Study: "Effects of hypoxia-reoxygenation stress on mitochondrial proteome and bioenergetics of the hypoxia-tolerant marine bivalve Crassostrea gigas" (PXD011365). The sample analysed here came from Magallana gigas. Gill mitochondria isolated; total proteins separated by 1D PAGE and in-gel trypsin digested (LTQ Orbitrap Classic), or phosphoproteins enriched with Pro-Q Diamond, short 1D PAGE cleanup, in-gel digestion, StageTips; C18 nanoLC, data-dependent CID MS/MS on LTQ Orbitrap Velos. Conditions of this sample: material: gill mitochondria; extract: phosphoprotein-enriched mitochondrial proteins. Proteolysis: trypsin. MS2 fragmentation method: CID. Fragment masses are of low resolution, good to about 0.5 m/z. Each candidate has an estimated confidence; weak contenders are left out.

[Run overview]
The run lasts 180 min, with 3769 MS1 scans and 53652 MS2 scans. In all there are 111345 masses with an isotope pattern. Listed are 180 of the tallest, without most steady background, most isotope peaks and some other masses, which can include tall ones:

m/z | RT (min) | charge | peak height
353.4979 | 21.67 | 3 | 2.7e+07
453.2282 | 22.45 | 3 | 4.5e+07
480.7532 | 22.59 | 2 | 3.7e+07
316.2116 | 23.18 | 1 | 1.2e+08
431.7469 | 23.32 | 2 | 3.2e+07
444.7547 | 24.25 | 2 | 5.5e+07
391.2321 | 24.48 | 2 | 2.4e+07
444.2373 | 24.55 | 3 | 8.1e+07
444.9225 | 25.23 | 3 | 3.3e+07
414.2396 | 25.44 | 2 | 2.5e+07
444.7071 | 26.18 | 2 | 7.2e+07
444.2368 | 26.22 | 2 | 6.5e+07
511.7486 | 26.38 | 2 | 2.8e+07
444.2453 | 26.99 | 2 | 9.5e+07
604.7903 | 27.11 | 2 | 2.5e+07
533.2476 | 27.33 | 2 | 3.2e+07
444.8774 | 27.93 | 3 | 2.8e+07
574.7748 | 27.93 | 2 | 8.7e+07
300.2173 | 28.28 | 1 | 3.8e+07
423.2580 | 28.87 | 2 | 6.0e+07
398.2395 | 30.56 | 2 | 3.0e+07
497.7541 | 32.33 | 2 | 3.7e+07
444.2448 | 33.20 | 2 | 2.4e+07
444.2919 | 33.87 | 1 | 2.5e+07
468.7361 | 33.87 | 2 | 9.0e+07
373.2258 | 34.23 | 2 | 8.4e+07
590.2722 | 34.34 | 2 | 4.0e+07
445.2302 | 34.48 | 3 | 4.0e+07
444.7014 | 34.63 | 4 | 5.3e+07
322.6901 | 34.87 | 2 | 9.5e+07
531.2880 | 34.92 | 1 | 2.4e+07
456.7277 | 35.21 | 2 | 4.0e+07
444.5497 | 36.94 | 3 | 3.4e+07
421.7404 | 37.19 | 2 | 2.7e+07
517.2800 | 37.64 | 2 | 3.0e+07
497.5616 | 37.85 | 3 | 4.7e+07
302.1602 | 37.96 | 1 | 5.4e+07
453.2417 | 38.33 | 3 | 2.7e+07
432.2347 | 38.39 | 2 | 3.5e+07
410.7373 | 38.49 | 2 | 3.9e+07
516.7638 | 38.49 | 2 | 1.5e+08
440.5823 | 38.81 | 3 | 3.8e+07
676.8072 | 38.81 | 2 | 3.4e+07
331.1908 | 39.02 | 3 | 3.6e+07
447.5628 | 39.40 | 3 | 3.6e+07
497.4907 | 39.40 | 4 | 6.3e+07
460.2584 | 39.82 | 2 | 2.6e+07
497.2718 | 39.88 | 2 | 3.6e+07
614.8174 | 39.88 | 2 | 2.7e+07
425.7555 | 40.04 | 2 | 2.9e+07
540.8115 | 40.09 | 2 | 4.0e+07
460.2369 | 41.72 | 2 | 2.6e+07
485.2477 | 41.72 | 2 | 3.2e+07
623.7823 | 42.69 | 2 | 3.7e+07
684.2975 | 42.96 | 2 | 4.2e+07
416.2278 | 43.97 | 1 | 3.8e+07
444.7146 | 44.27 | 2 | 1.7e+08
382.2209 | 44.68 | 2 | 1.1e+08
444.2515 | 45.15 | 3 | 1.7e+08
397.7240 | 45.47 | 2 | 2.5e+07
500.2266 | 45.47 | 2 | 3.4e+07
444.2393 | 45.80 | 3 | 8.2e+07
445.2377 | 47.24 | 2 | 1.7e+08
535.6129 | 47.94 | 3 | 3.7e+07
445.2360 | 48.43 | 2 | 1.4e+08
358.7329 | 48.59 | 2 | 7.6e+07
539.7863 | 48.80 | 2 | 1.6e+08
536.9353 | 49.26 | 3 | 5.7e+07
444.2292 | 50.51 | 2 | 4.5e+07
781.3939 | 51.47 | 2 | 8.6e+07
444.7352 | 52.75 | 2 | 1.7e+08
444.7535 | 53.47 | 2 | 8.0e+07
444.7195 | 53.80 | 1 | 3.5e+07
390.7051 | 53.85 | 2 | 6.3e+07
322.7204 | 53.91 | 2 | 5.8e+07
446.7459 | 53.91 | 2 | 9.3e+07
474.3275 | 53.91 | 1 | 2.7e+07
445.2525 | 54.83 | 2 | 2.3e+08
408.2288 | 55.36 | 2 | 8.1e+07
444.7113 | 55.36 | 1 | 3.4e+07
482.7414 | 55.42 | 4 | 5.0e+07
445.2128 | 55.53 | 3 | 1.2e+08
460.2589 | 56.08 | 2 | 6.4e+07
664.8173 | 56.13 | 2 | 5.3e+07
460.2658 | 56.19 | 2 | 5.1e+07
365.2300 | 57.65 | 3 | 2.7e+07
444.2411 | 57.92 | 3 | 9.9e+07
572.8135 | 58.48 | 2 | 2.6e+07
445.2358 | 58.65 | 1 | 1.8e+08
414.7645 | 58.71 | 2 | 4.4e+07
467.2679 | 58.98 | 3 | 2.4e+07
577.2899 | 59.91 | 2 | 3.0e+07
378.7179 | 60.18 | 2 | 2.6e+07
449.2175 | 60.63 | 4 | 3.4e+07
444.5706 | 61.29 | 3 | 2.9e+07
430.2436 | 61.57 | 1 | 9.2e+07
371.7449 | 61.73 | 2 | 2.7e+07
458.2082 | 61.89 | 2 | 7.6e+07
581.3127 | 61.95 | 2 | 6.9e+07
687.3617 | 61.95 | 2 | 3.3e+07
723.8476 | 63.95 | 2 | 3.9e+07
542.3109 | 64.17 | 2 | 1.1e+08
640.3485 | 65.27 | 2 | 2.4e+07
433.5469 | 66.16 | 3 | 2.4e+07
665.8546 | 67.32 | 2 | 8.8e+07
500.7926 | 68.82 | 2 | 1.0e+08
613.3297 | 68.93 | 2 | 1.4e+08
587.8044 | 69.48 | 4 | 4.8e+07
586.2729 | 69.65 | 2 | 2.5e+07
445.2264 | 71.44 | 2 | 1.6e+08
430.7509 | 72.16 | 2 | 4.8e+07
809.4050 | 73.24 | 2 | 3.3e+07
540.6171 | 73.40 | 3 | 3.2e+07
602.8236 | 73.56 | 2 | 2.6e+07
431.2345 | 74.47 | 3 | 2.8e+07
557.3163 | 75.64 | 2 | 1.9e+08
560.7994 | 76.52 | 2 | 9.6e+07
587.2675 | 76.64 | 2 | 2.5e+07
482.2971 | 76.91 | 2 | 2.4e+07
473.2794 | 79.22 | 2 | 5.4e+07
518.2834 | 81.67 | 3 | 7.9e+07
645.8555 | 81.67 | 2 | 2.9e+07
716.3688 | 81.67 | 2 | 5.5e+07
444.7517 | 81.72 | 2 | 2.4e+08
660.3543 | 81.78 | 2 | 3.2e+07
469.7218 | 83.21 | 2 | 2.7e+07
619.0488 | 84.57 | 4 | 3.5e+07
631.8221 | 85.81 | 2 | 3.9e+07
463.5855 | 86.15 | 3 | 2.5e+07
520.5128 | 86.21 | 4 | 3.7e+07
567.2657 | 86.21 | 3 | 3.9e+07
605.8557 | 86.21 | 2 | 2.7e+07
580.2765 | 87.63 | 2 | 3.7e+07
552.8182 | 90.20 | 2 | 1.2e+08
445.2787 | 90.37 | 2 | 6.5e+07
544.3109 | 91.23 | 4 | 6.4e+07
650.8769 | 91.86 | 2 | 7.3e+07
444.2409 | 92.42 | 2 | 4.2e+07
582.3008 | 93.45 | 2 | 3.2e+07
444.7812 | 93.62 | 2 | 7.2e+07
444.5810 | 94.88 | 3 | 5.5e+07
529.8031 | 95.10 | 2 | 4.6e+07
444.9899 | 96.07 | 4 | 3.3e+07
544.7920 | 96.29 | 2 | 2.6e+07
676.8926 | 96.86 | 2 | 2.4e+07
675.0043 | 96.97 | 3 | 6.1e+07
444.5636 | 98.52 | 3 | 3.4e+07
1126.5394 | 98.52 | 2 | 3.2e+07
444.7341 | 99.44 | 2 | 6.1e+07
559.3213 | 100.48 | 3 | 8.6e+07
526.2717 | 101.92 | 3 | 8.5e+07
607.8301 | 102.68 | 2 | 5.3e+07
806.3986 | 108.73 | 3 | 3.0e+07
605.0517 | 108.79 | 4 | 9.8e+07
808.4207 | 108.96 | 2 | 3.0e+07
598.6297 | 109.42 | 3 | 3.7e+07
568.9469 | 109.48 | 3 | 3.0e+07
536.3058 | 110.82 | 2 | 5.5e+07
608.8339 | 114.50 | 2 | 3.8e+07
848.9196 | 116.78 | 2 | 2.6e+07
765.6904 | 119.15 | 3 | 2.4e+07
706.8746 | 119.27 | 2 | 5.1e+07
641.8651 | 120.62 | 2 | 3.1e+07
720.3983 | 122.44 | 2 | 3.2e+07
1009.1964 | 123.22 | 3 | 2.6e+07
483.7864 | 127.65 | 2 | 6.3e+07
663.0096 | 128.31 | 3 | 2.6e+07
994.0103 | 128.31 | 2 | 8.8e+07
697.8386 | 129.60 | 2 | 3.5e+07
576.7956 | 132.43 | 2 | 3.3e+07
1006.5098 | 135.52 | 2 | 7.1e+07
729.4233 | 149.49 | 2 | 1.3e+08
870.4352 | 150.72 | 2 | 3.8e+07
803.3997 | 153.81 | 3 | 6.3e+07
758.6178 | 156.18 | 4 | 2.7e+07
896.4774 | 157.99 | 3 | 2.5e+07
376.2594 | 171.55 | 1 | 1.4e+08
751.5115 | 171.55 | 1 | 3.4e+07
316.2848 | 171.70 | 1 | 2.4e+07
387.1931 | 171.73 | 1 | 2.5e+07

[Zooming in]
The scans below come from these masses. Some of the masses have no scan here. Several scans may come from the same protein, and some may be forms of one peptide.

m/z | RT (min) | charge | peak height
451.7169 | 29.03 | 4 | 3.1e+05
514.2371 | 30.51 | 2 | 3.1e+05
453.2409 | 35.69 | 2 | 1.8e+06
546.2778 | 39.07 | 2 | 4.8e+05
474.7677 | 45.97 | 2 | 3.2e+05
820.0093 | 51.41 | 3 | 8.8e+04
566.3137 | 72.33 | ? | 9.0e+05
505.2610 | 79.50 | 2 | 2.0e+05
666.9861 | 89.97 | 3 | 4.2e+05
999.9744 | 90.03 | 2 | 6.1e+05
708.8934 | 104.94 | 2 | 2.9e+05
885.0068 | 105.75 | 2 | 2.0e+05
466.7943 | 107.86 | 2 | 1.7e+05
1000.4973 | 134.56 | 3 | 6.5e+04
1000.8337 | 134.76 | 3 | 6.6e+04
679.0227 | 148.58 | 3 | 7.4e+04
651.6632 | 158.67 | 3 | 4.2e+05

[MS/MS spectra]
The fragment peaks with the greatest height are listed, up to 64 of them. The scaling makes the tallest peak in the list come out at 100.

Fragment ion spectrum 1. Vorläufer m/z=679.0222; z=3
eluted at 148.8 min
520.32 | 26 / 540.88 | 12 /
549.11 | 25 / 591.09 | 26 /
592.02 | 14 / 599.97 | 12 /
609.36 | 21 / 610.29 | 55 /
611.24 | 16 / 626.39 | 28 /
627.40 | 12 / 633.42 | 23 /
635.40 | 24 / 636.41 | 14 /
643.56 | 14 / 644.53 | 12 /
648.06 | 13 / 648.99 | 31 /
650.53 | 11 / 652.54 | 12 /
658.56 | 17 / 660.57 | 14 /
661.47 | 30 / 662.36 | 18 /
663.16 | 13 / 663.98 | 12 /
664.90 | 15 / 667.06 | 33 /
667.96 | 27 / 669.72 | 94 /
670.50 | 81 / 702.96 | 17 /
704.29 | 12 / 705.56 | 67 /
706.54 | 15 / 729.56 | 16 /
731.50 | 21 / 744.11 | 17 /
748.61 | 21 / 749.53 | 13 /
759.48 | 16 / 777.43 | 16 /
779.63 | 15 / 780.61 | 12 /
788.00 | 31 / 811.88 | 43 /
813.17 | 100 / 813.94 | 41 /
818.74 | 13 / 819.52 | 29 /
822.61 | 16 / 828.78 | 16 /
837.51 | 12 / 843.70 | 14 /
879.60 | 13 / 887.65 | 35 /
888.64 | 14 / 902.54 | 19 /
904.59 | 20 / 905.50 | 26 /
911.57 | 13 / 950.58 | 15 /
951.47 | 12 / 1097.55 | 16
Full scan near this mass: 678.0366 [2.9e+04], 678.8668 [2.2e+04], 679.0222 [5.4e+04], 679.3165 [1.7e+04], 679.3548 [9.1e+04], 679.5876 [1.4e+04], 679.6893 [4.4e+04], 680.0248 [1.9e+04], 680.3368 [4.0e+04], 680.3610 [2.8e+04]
Ions assigned: 705.56 = y12++; 887.65 = b16-H2O++; 648.99 = y11++; 626.39 = b6+; 905.50 = y8+; 609.36 = b6-NH3+; 744.11 = b13++; 777.43 = y7+; 779.63 = b14++; 911.57 = y16++; 627.40 = b6+ isotope
First choice: VNLDAIINNYQDLASFPK [0.90]

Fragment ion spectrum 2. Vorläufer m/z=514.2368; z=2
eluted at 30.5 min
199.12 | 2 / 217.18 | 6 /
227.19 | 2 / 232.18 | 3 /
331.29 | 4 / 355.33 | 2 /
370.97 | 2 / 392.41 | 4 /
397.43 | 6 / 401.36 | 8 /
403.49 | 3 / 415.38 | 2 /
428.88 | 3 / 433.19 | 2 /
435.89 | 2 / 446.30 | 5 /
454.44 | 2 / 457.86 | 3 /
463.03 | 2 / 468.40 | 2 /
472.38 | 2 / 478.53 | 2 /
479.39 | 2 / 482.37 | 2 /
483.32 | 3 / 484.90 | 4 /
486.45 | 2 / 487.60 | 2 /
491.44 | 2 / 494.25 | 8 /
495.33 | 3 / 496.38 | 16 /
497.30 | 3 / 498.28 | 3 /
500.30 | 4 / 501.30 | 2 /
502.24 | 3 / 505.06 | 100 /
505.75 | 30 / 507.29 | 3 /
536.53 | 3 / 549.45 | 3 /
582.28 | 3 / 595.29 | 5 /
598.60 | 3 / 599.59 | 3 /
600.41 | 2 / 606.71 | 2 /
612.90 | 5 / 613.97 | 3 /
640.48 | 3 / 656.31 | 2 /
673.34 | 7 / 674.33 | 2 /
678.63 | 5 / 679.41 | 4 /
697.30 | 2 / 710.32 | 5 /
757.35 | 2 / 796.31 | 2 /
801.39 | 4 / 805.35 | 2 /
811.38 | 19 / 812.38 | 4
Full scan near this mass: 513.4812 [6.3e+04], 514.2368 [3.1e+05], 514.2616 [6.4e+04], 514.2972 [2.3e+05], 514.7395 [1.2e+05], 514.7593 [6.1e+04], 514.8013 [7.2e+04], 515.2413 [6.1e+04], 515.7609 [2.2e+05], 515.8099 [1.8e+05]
Ions assigned: 505.06 = precursor-H2O++; 811.38 = y7+; 494.25 = y4+; 595.29 = y5+; 710.32 = y6+; 812.38 = y7+ isotope; 331.29 = y3+; 232.18 = y2+; 796.31 = b7+; 433.19 = b4+; 697.30 = b6+
First choice: TDTDTYVGR [0.99]

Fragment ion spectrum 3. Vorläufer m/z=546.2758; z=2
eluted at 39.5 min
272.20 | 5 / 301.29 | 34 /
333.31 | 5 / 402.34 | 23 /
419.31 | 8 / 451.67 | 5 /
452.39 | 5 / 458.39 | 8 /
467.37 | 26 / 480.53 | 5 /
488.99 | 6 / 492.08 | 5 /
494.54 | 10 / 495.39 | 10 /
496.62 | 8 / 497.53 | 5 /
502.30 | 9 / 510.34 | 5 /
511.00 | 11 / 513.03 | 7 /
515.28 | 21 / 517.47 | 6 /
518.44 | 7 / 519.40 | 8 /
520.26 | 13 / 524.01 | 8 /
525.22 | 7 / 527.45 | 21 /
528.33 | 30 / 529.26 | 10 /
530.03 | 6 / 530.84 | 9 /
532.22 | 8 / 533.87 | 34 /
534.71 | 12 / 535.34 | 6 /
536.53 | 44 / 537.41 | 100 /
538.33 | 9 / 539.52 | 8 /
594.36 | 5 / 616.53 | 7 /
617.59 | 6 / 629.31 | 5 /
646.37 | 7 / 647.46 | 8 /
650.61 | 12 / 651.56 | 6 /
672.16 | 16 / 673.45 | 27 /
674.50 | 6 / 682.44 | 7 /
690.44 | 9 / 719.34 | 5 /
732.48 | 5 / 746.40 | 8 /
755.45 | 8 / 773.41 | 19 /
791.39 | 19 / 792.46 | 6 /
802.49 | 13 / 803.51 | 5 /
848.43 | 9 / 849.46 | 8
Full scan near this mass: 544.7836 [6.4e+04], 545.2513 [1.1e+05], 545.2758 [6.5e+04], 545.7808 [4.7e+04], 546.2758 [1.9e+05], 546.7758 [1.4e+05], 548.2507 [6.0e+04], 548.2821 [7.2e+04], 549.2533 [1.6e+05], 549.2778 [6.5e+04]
Ions assigned: 537.41 = precursor-H2O++; 301.29 = y3+; 673.45 = y7+; 467.37 = y9++; 402.34 = y4+; 515.28 = y5+; 791.39 = b8+; 773.41 = b8-H2O+; 802.49 = y8+; 511.00 = y10++; 690.44 = b7+; 419.31 = b4+; 616.53 = y6+; 674.50 = y7+ isotope; 792.46 = b8+ isotope; 272.20 = b3-H2O+; 803.51 = y8+ isotope
First choice: ASMEGTLTPGK [0.99]

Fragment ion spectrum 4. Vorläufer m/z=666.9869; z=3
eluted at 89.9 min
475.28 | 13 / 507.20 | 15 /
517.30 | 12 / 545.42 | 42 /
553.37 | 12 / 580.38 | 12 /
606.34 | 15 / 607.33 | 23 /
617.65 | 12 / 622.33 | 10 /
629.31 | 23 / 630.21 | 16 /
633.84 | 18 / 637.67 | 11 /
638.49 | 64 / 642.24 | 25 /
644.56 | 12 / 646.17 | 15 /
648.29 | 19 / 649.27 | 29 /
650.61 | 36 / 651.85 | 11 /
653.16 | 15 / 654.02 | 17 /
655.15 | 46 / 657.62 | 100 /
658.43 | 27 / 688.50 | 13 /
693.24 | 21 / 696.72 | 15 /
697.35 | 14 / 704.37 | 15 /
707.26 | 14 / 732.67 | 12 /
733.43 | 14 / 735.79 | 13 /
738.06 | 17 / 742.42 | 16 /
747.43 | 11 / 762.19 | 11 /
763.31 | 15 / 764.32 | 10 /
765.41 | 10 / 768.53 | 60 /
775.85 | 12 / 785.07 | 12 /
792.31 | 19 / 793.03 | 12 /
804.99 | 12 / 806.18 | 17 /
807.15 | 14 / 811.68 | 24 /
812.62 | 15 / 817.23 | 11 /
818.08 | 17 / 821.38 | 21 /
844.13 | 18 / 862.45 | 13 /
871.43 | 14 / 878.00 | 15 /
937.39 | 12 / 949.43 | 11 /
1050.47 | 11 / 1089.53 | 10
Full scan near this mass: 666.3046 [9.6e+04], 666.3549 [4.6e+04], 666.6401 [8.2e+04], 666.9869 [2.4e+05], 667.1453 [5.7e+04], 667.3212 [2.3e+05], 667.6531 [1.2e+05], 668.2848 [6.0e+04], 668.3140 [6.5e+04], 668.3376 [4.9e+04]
Ions assigned: 607.33 = b5+; 821.38 = y8+; 693.24 = y7+; 844.13 = y15++; 507.20 = y5+; 606.34 = y6+; 475.28 = y9++; 937.39 = b8+; 1050.47 = b9+; 949.43 = y9+
First choice: ALQYMSDQIQQSVESSGK [0.99]

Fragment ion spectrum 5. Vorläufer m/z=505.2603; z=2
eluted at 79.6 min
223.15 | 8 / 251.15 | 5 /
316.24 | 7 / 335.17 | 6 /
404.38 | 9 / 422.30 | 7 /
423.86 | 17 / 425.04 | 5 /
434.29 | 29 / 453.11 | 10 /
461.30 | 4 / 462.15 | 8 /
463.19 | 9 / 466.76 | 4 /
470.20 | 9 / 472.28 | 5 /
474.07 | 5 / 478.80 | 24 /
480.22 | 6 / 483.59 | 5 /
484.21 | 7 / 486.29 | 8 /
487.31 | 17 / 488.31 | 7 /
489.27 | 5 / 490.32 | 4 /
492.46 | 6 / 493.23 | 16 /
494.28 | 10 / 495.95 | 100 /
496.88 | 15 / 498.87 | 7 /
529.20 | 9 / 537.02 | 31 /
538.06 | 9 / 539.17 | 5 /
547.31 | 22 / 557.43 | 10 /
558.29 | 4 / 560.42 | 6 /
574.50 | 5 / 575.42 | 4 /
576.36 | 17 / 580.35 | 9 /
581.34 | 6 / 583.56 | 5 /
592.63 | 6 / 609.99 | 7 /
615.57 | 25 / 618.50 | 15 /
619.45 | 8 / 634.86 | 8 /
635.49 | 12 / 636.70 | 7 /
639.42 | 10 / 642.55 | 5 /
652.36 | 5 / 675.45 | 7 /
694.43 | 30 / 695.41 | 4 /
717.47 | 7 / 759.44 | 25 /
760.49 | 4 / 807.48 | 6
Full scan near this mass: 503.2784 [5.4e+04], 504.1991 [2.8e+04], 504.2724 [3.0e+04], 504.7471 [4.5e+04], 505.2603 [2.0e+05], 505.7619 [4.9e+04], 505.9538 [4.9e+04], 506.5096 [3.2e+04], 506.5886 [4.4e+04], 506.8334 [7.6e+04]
Ions assigned: 495.95 = precursor-H2O++; 694.43 = y5+; 434.29 = y3+; 547.31 = y4+; 576.36 = b5+; 463.19 = b4+; 404.38 = y6++; 316.24 = b3+; 675.45 = b6+; 335.17 = y2+; 695.41 = y5+ isotope
First choice: SDIFIVC[Carbamidomethyl]R [0.99]

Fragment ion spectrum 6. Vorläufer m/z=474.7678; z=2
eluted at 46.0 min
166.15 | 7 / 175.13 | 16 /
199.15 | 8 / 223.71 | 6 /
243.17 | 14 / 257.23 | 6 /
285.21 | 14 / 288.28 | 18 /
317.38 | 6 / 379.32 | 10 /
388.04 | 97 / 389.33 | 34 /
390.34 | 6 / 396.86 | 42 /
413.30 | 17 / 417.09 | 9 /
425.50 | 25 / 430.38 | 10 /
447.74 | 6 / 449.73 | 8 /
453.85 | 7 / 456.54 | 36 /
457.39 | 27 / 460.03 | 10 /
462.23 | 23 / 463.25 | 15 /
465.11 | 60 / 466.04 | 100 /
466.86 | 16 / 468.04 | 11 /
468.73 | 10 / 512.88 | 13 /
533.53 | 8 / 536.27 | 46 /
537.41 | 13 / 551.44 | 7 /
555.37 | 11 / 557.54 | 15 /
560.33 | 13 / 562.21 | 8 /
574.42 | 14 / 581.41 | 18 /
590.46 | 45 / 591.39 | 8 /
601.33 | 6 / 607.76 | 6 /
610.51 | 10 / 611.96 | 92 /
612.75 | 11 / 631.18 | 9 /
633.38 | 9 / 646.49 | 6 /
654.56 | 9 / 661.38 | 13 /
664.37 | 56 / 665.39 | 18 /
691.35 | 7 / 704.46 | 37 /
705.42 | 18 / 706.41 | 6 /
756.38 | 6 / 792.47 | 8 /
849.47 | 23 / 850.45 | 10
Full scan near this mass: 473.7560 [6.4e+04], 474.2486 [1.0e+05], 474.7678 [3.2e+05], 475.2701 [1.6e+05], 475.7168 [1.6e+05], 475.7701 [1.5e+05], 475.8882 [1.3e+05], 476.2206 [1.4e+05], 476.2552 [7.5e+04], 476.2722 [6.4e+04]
Ions assigned: 466.04 = precursor-H2O++; 664.37 = y5+; 536.27 = y4+; 396.86 = y6++; 389.33 = y3+; 425.50 = y7++; 849.47 = y7+; 288.28 = y2+; 665.39 = y5+ isotope; 413.30 = b4+; 175.13 = y1+; 285.21 = b3+; 661.38 = b6+; 560.33 = b5+; 537.41 = y4+ isotope; 850.45 = y7+ isotope; 633.38 = a6+; 792.47 = y6+; 756.38 = b7-H2O+; 390.34 = y3+ isotope; 257.23 = a3+; 646.49 = y5-H2O+
First choice: VGQQFTIR [0.99]

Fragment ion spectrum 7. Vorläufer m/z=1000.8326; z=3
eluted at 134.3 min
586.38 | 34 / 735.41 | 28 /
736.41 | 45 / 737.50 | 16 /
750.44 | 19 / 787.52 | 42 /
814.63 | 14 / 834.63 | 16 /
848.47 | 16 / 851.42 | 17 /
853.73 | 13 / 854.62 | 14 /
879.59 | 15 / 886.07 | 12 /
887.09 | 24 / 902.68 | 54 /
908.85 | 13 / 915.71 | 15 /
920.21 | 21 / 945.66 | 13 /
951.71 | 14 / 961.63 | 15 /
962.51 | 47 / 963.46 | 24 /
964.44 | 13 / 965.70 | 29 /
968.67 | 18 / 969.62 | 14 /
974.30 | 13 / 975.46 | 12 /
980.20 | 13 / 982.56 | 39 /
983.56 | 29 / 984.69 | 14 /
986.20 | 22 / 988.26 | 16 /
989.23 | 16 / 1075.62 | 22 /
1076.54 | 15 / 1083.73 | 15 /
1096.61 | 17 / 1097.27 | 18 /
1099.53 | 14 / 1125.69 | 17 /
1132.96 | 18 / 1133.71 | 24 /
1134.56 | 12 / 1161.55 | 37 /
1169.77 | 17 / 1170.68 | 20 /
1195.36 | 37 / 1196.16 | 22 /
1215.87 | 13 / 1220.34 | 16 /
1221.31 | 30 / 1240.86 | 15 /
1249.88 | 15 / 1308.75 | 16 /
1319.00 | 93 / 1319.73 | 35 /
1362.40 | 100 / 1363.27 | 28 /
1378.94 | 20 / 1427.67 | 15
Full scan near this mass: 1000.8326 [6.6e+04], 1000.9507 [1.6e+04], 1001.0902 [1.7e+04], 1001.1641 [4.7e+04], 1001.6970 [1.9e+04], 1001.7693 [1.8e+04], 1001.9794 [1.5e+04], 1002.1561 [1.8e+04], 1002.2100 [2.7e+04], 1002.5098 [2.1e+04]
Ions assigned: 1362.40 = y24++; 1319.00 = y23++ or y12+; 962.51 = y9+; 1161.55 = b20++; 735.41 = y7+; 963.46 = y9+ isotope; 1075.62 = y10+; 1378.94 = b24++; 1132.96 = b19++; 1096.61 = y19++; 834.63 = y8+; 1076.54 = y10+ isotope; 1083.73 = b18++; 1427.67 = b25++ or a12+; 854.62 = y15++
First choice: LYSPVTFTVFHYPEQDIQVGGYDVPK as its M+1 isotope [0.85]; or LYSPVTFTVFHYPEQ[Deamidated]DIQVGGYDVPK [0.10]

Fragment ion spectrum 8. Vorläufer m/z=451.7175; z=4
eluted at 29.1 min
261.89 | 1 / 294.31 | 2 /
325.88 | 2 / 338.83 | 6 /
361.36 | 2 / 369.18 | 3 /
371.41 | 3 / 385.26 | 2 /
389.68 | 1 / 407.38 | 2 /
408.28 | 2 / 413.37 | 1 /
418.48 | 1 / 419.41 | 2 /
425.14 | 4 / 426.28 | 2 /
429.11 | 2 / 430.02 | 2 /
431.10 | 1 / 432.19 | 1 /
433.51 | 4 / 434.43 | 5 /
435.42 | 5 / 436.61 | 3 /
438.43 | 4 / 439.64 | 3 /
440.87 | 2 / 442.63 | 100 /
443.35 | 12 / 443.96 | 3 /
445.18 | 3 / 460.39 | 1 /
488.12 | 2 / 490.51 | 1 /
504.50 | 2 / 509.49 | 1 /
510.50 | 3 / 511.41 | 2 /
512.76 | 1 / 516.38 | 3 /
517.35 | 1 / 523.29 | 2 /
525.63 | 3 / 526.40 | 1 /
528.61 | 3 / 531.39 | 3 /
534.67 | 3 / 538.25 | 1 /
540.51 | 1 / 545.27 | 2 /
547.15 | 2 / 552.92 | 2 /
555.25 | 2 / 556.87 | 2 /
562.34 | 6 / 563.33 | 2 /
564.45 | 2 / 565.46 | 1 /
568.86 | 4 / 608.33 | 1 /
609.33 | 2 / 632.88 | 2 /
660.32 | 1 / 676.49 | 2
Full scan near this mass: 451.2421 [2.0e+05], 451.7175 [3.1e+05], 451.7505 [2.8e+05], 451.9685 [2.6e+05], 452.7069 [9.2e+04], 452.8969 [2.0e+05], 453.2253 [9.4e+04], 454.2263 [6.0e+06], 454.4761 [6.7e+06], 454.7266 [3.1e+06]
Ions assigned: none
First choice: no reliable match

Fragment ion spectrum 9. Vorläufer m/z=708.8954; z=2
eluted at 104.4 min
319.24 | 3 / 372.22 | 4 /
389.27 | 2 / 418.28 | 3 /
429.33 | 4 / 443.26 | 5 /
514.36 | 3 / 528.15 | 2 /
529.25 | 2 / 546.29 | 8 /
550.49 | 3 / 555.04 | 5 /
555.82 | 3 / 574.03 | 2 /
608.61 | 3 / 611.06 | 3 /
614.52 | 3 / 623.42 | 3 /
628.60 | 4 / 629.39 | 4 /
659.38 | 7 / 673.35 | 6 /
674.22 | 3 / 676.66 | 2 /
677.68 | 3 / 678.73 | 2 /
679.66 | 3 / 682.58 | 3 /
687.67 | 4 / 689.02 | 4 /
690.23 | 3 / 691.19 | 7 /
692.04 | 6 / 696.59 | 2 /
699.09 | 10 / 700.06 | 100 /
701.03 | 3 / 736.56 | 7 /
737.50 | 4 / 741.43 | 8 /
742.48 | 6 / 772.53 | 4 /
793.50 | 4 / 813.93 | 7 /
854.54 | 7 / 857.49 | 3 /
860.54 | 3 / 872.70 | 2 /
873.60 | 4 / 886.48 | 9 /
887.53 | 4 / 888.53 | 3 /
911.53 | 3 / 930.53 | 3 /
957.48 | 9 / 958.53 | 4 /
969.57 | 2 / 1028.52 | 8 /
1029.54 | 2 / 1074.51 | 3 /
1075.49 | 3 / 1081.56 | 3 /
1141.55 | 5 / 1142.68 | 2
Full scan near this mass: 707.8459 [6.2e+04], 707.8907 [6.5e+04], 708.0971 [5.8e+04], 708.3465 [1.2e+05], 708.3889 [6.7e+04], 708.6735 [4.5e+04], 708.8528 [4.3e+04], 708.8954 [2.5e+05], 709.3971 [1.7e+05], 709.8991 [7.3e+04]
Ions assigned: 700.06 = precursor-H2O++; 886.48 = y8+; 957.48 = y9+; 1028.52 = y10+; 546.29 = y5+; 741.43 = b7-NH3+; 659.38 = y6+; 854.54 = b8-NH3+; 1141.55 = y11+; 443.26 = b4-NH3+; 958.53 = y9+ isotope; 772.53 = y7+; 372.22 = b3-NH3+; 887.53 = y8+ isotope; 1081.56 = b10-NH3+; 418.28 = y4+; 319.24 = y3+; 1029.54 = y10+ isotope; 529.25 = y5-NH3+; 389.27 = b3+; 1142.68 = y11+ isotope
First choice: QFLAANLIQVDGK [0.99]

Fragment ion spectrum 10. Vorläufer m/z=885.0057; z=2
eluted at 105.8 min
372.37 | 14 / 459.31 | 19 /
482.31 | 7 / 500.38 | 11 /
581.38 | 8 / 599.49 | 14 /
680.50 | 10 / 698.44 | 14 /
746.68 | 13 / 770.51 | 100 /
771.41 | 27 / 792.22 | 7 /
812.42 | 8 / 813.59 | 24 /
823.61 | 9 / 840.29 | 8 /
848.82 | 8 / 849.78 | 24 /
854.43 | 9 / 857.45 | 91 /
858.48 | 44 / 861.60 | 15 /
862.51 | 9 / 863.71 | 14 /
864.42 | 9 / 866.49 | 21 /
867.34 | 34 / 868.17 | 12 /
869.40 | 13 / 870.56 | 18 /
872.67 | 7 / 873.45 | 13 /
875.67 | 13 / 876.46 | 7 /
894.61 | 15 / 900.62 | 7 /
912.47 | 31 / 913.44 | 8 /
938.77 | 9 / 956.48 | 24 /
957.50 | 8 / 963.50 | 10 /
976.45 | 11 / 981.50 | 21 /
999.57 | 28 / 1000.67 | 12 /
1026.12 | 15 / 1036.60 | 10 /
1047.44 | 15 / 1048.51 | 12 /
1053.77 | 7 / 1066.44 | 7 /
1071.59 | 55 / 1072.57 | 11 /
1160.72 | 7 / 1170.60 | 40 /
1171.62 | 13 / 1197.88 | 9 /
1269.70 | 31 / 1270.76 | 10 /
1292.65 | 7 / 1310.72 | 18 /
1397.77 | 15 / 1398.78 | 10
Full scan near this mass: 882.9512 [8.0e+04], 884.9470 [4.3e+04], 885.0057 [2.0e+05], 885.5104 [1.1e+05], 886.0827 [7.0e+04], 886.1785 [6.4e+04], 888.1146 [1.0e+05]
Ions assigned: 770.51 = y8+; 857.45 = y9+; 1071.59 = y11+; 858.48 = y9+ isotope; 1170.60 = y12+; 1269.70 = y13+; 912.47 = b9+; 999.57 = b10+; 771.41 = y8+ isotope; 956.48 = y10+; 813.59 = b8+; 981.50 = b10-H2O+; 459.31 = y5+; 1310.72 = b13+; 1397.77 = b14+; 894.61 = b9-H2O+; 599.49 = b6+; 698.44 = b7+; 1171.62 = y12+ isotope; 1000.67 = b10+ isotope; 500.38 = b5+; 1072.57 = y11+ isotope; 1398.78 = b14+ isotope; 1270.76 = y13+ isotope; 680.50 = b7-H2O+; 913.44 = b9+ isotope; 957.50 = y10+ isotope; 581.38 = b6-H2O+; 1292.65 = b13-H2O+; 792.22 = y16++; 482.31 = b5-H2O+
First choice: VSSLIVVDVSPTLSPGAK [0.99]

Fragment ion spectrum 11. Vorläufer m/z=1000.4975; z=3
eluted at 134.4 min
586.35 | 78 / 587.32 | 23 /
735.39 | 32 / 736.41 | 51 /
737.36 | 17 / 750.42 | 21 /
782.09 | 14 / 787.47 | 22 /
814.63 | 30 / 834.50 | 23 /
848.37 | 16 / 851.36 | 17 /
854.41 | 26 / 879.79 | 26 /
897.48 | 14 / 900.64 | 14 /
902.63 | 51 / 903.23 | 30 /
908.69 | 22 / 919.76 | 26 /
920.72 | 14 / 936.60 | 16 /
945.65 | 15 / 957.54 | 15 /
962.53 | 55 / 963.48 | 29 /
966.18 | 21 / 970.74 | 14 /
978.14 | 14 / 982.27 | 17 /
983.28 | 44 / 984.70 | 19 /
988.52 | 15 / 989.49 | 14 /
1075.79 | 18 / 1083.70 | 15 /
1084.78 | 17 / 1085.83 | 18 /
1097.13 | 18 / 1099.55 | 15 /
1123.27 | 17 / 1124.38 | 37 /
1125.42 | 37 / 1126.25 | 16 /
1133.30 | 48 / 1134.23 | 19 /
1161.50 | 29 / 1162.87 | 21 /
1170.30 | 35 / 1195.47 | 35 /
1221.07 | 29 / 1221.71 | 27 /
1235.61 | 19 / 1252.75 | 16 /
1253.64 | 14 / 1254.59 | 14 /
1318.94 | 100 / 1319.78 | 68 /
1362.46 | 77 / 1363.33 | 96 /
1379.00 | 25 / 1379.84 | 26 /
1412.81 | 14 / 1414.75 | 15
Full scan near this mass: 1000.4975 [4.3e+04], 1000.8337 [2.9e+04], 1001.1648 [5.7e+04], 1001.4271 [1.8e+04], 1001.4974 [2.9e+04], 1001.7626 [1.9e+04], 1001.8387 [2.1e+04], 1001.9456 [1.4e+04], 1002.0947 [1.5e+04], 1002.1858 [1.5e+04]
Ions assigned: 1318.94 = y23++; 1362.46 = y24++; 962.53 = y9+; 1133.30 = b19++; 1170.30 = y20++; 735.39 = y7+; 1221.07 = y21++; 963.48 = y9+ isotope; 854.41 = y15++; 1379.00 = b24++; 834.50 = y8+; 908.69 = y24+++; 1075.79 = y10+; 1083.70 = b18++
First choice: LYSPVTFTVFHYPEQDIQVGGYDVPK [0.90]

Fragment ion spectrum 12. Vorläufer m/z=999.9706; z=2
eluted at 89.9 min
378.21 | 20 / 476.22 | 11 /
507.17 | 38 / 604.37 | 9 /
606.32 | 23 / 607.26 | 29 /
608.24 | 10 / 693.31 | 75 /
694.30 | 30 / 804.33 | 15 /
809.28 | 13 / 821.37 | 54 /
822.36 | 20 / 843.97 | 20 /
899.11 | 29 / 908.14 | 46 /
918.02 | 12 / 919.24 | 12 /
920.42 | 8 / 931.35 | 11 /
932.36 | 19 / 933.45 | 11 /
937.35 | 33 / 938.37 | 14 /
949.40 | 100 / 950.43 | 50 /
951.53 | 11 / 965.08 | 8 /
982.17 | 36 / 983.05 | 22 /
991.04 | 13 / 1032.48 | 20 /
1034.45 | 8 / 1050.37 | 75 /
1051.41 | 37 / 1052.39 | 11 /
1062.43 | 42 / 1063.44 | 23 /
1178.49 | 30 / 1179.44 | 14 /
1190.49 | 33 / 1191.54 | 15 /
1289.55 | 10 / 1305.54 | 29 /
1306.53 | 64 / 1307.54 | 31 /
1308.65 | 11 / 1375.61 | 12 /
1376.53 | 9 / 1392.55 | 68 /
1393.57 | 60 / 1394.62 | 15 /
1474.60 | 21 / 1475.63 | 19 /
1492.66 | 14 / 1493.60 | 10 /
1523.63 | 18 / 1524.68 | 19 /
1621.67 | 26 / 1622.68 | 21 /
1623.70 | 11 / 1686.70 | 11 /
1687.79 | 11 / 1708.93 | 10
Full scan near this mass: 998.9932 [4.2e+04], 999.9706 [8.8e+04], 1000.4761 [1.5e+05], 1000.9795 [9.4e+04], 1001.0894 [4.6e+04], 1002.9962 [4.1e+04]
The same neutral mass as scan 4, at another charge and at about the same time. The peaks in common include that scan's b8+, b9+, y5+, y6+, y7+, y8+, y9+ and y15++.
Ions assigned: 949.40 = y9+; 1050.37 = b9+; 693.31 = y7+; 1392.55 = y13+; 1306.53 = b11+; 821.37 = y8+; 950.43 = y9+ isotope; 908.14 = y16++; 1062.43 = y10+; 507.17 = y5+; 1051.41 = b9+ isotope; 1190.49 = y11+; 937.35 = b8+; 1307.54 = b11+ isotope; 694.30 = b6+; 1178.49 = b10+; 607.26 = b5+; 1305.54 = y12+; 1621.67 = b14+; 606.32 = y6+; 1063.44 = y10+ isotope; 1474.60 = b13-H2O+; 1622.68 = b14+ isotope; 378.21 = y4+; 843.97 = y15++; 822.36 = y8+ isotope; 1032.48 = b9-H2O+; 1524.68 = y14+ isotope; 932.36 = y9-NH3+; 1523.63 = y14+; 804.33 = y8-NH3+; 1191.54 = y11+ isotope; 1179.44 = b10+ isotope; 938.37 = b8+ isotope; 1492.66 = b13+; 991.04 = precursor-H2O++; 809.28 = b7+; 1375.61 = b12-H2O+ or y13-NH3+; 919.24 = b8-H2O+; 931.35 = y9-H2O+; 933.45 = y9-NH3+ isotope; 476.22 = b4+; 1686.70 = y15+; 1687.79 = y15+ isotope; 1493.60 = b13+ isotope; 608.24 = b5+ isotope; 1289.55 = b11-NH3+; 920.42 = b8-H2O+ isotope
First choice: ALQYMSDQIQQSVESSGK [0.99]

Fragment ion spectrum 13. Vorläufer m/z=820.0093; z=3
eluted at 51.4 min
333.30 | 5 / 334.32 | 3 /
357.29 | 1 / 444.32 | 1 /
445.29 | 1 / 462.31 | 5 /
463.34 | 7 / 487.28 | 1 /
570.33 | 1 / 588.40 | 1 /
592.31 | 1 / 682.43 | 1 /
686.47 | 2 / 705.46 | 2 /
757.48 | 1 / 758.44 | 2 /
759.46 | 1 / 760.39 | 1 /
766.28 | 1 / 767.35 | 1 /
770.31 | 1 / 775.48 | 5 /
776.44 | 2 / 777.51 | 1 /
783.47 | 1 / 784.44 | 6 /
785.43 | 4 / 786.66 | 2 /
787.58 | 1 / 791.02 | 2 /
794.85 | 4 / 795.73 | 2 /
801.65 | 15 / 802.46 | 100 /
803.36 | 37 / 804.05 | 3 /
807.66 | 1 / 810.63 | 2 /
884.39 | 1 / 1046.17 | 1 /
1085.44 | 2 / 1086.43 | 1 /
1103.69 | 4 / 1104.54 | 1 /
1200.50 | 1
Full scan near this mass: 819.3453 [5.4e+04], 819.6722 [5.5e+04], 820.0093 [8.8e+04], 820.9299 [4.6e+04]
Ions assigned: 462.31 = b5-H2O+; 1103.69 = y20++
First choice: HLDGGKEEDQFDNSSDYEAGDK as its M+2 isotope [0.90]

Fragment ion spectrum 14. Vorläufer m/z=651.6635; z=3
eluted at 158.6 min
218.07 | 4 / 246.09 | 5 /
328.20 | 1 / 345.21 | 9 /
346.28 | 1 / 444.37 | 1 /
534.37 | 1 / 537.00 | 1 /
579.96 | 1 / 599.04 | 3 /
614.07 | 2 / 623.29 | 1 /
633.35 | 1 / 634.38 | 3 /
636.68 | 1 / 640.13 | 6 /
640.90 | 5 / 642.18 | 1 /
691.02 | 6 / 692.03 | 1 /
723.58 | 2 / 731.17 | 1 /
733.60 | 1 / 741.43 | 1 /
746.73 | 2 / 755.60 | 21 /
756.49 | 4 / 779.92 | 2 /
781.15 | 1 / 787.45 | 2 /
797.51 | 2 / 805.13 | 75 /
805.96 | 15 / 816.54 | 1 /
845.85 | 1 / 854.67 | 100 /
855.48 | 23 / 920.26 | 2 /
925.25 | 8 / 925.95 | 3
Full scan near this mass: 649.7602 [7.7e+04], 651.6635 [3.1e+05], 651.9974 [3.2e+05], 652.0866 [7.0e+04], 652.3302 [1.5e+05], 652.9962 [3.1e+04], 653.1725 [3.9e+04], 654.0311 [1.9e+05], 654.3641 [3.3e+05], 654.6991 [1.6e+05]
Ions assigned: 854.67 = y15++; 805.13 = y14++; 755.60 = y13++ or b13++; 345.21 = b3+; 691.02 = y12++; 246.09 = b2+; 218.07 = a2+; 599.04 = y10++
First choice: NMVVEALEEVEEHLGVR [0.99]

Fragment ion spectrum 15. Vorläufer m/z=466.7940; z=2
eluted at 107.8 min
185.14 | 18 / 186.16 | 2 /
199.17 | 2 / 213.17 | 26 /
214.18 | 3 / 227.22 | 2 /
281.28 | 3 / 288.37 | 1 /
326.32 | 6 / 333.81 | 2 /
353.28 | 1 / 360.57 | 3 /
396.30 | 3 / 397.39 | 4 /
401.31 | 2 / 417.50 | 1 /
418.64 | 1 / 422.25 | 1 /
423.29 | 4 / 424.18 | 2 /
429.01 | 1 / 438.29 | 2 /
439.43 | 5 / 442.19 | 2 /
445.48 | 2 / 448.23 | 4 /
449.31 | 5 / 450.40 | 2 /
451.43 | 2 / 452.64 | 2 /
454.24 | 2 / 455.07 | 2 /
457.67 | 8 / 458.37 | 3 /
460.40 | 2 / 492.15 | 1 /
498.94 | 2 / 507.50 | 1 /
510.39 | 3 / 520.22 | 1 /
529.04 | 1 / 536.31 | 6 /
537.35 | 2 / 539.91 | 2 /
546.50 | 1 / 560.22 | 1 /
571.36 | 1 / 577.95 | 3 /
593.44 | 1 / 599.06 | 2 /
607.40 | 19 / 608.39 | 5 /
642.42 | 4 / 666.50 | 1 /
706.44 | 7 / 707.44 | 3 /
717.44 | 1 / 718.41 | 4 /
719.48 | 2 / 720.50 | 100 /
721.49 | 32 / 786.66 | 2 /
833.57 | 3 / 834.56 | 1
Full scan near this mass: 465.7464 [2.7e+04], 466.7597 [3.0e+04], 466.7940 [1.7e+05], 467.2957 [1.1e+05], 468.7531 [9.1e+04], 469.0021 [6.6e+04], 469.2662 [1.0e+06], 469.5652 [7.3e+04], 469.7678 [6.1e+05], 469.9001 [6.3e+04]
Ions assigned: 720.50 = y6+; 721.49 = y6+ isotope; 213.17 = b2+; 607.40 = y5+; 185.14 = a2+; 536.31 = y4+; 326.32 = b3+; 608.39 = y5+ isotope; 423.29 = y3+; 397.39 = b4+; 833.57 = y7+; 510.39 = b5+; 537.35 = y4+ isotope; 834.56 = y7+ isotope
First choice: VLLALFEK [0.99]

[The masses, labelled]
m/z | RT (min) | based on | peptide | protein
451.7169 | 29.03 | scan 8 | no label | -
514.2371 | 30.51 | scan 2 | TDTDTYVGR | Uncharacterized protein (A0A8W8J1T5)
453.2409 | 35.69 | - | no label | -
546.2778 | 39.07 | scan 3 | ASMEGTLTPGK | Uncharacterized protein (A0A8W8J1T5)
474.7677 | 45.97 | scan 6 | VGQQFTIR | protein-synthesizing GTPase (K1PYS4)
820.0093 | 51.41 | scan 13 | HLDGGKEEDQFDNSSDYEAGDK as its M+2 isotope | Actin-modulator (A0A8W8LLG6)
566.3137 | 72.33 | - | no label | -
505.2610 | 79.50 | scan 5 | SDIFIVC[Carbamidomethyl]R | Nucleoside diphosphate-linked moiety X motif 6 (K1QIT4)
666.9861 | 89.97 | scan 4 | ALQYMSDQIQQSVESSGK | ATP-dependent 6-phosphofructokinase (A0A8W8NW87)
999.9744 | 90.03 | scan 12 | ALQYMSDQIQQSVESSGK | ATP-dependent 6-phosphofructokinase (A0A8W8NW87)
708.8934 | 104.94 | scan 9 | QFLAANLIQVDGK | sn-1-specific diacylglycerol lipase ABHD11 (A0A8W8KBX0)
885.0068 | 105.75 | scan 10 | VSSLIVVDVSPTLSPGAK | sn-1-specific diacylglycerol lipase ABHD11 (A0A8W8KBX0)
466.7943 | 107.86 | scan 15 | VLLALFEK | Ganglioside-induced differentiation-associated protein 1 (K1R6K4)
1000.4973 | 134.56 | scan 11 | LYSPVTFTVFHYPEQDIQVGGYDVPK | Uncharacterized protein (A0A8W8N992)
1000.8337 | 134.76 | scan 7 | LYSPVTFTVFHYPEQDIQVGGYDVPK as its M+1 isotope | Uncharacterized protein (A0A8W8N992)
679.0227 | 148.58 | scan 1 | VNLDAIINNYQDLASFPK | sn-1-specific diacylglycerol lipase ABHD11 (A0A8W8KBX0)
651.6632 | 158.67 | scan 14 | NMVVEALEEVEEHLGVR | sn-1-specific diacylglycerol lipase ABHD11 (A0A8W8KBX0)

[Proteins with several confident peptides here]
- Scans 1, 9, 10 and 14: 4 peptides of sn-1-specific diacylglycerol lipase ABHD11 (A0A8W8KBX0, Magallana gigas). These scans cover residues 160-177, 206-235 and 240-257 of its 334 residues.
- Scans 2 and 3: 2 peptides of Uncharacterized protein (A0A8W8J1T5, Magallana gigas). These scans cover residues 33-43 and 95-103 of its 145 residues.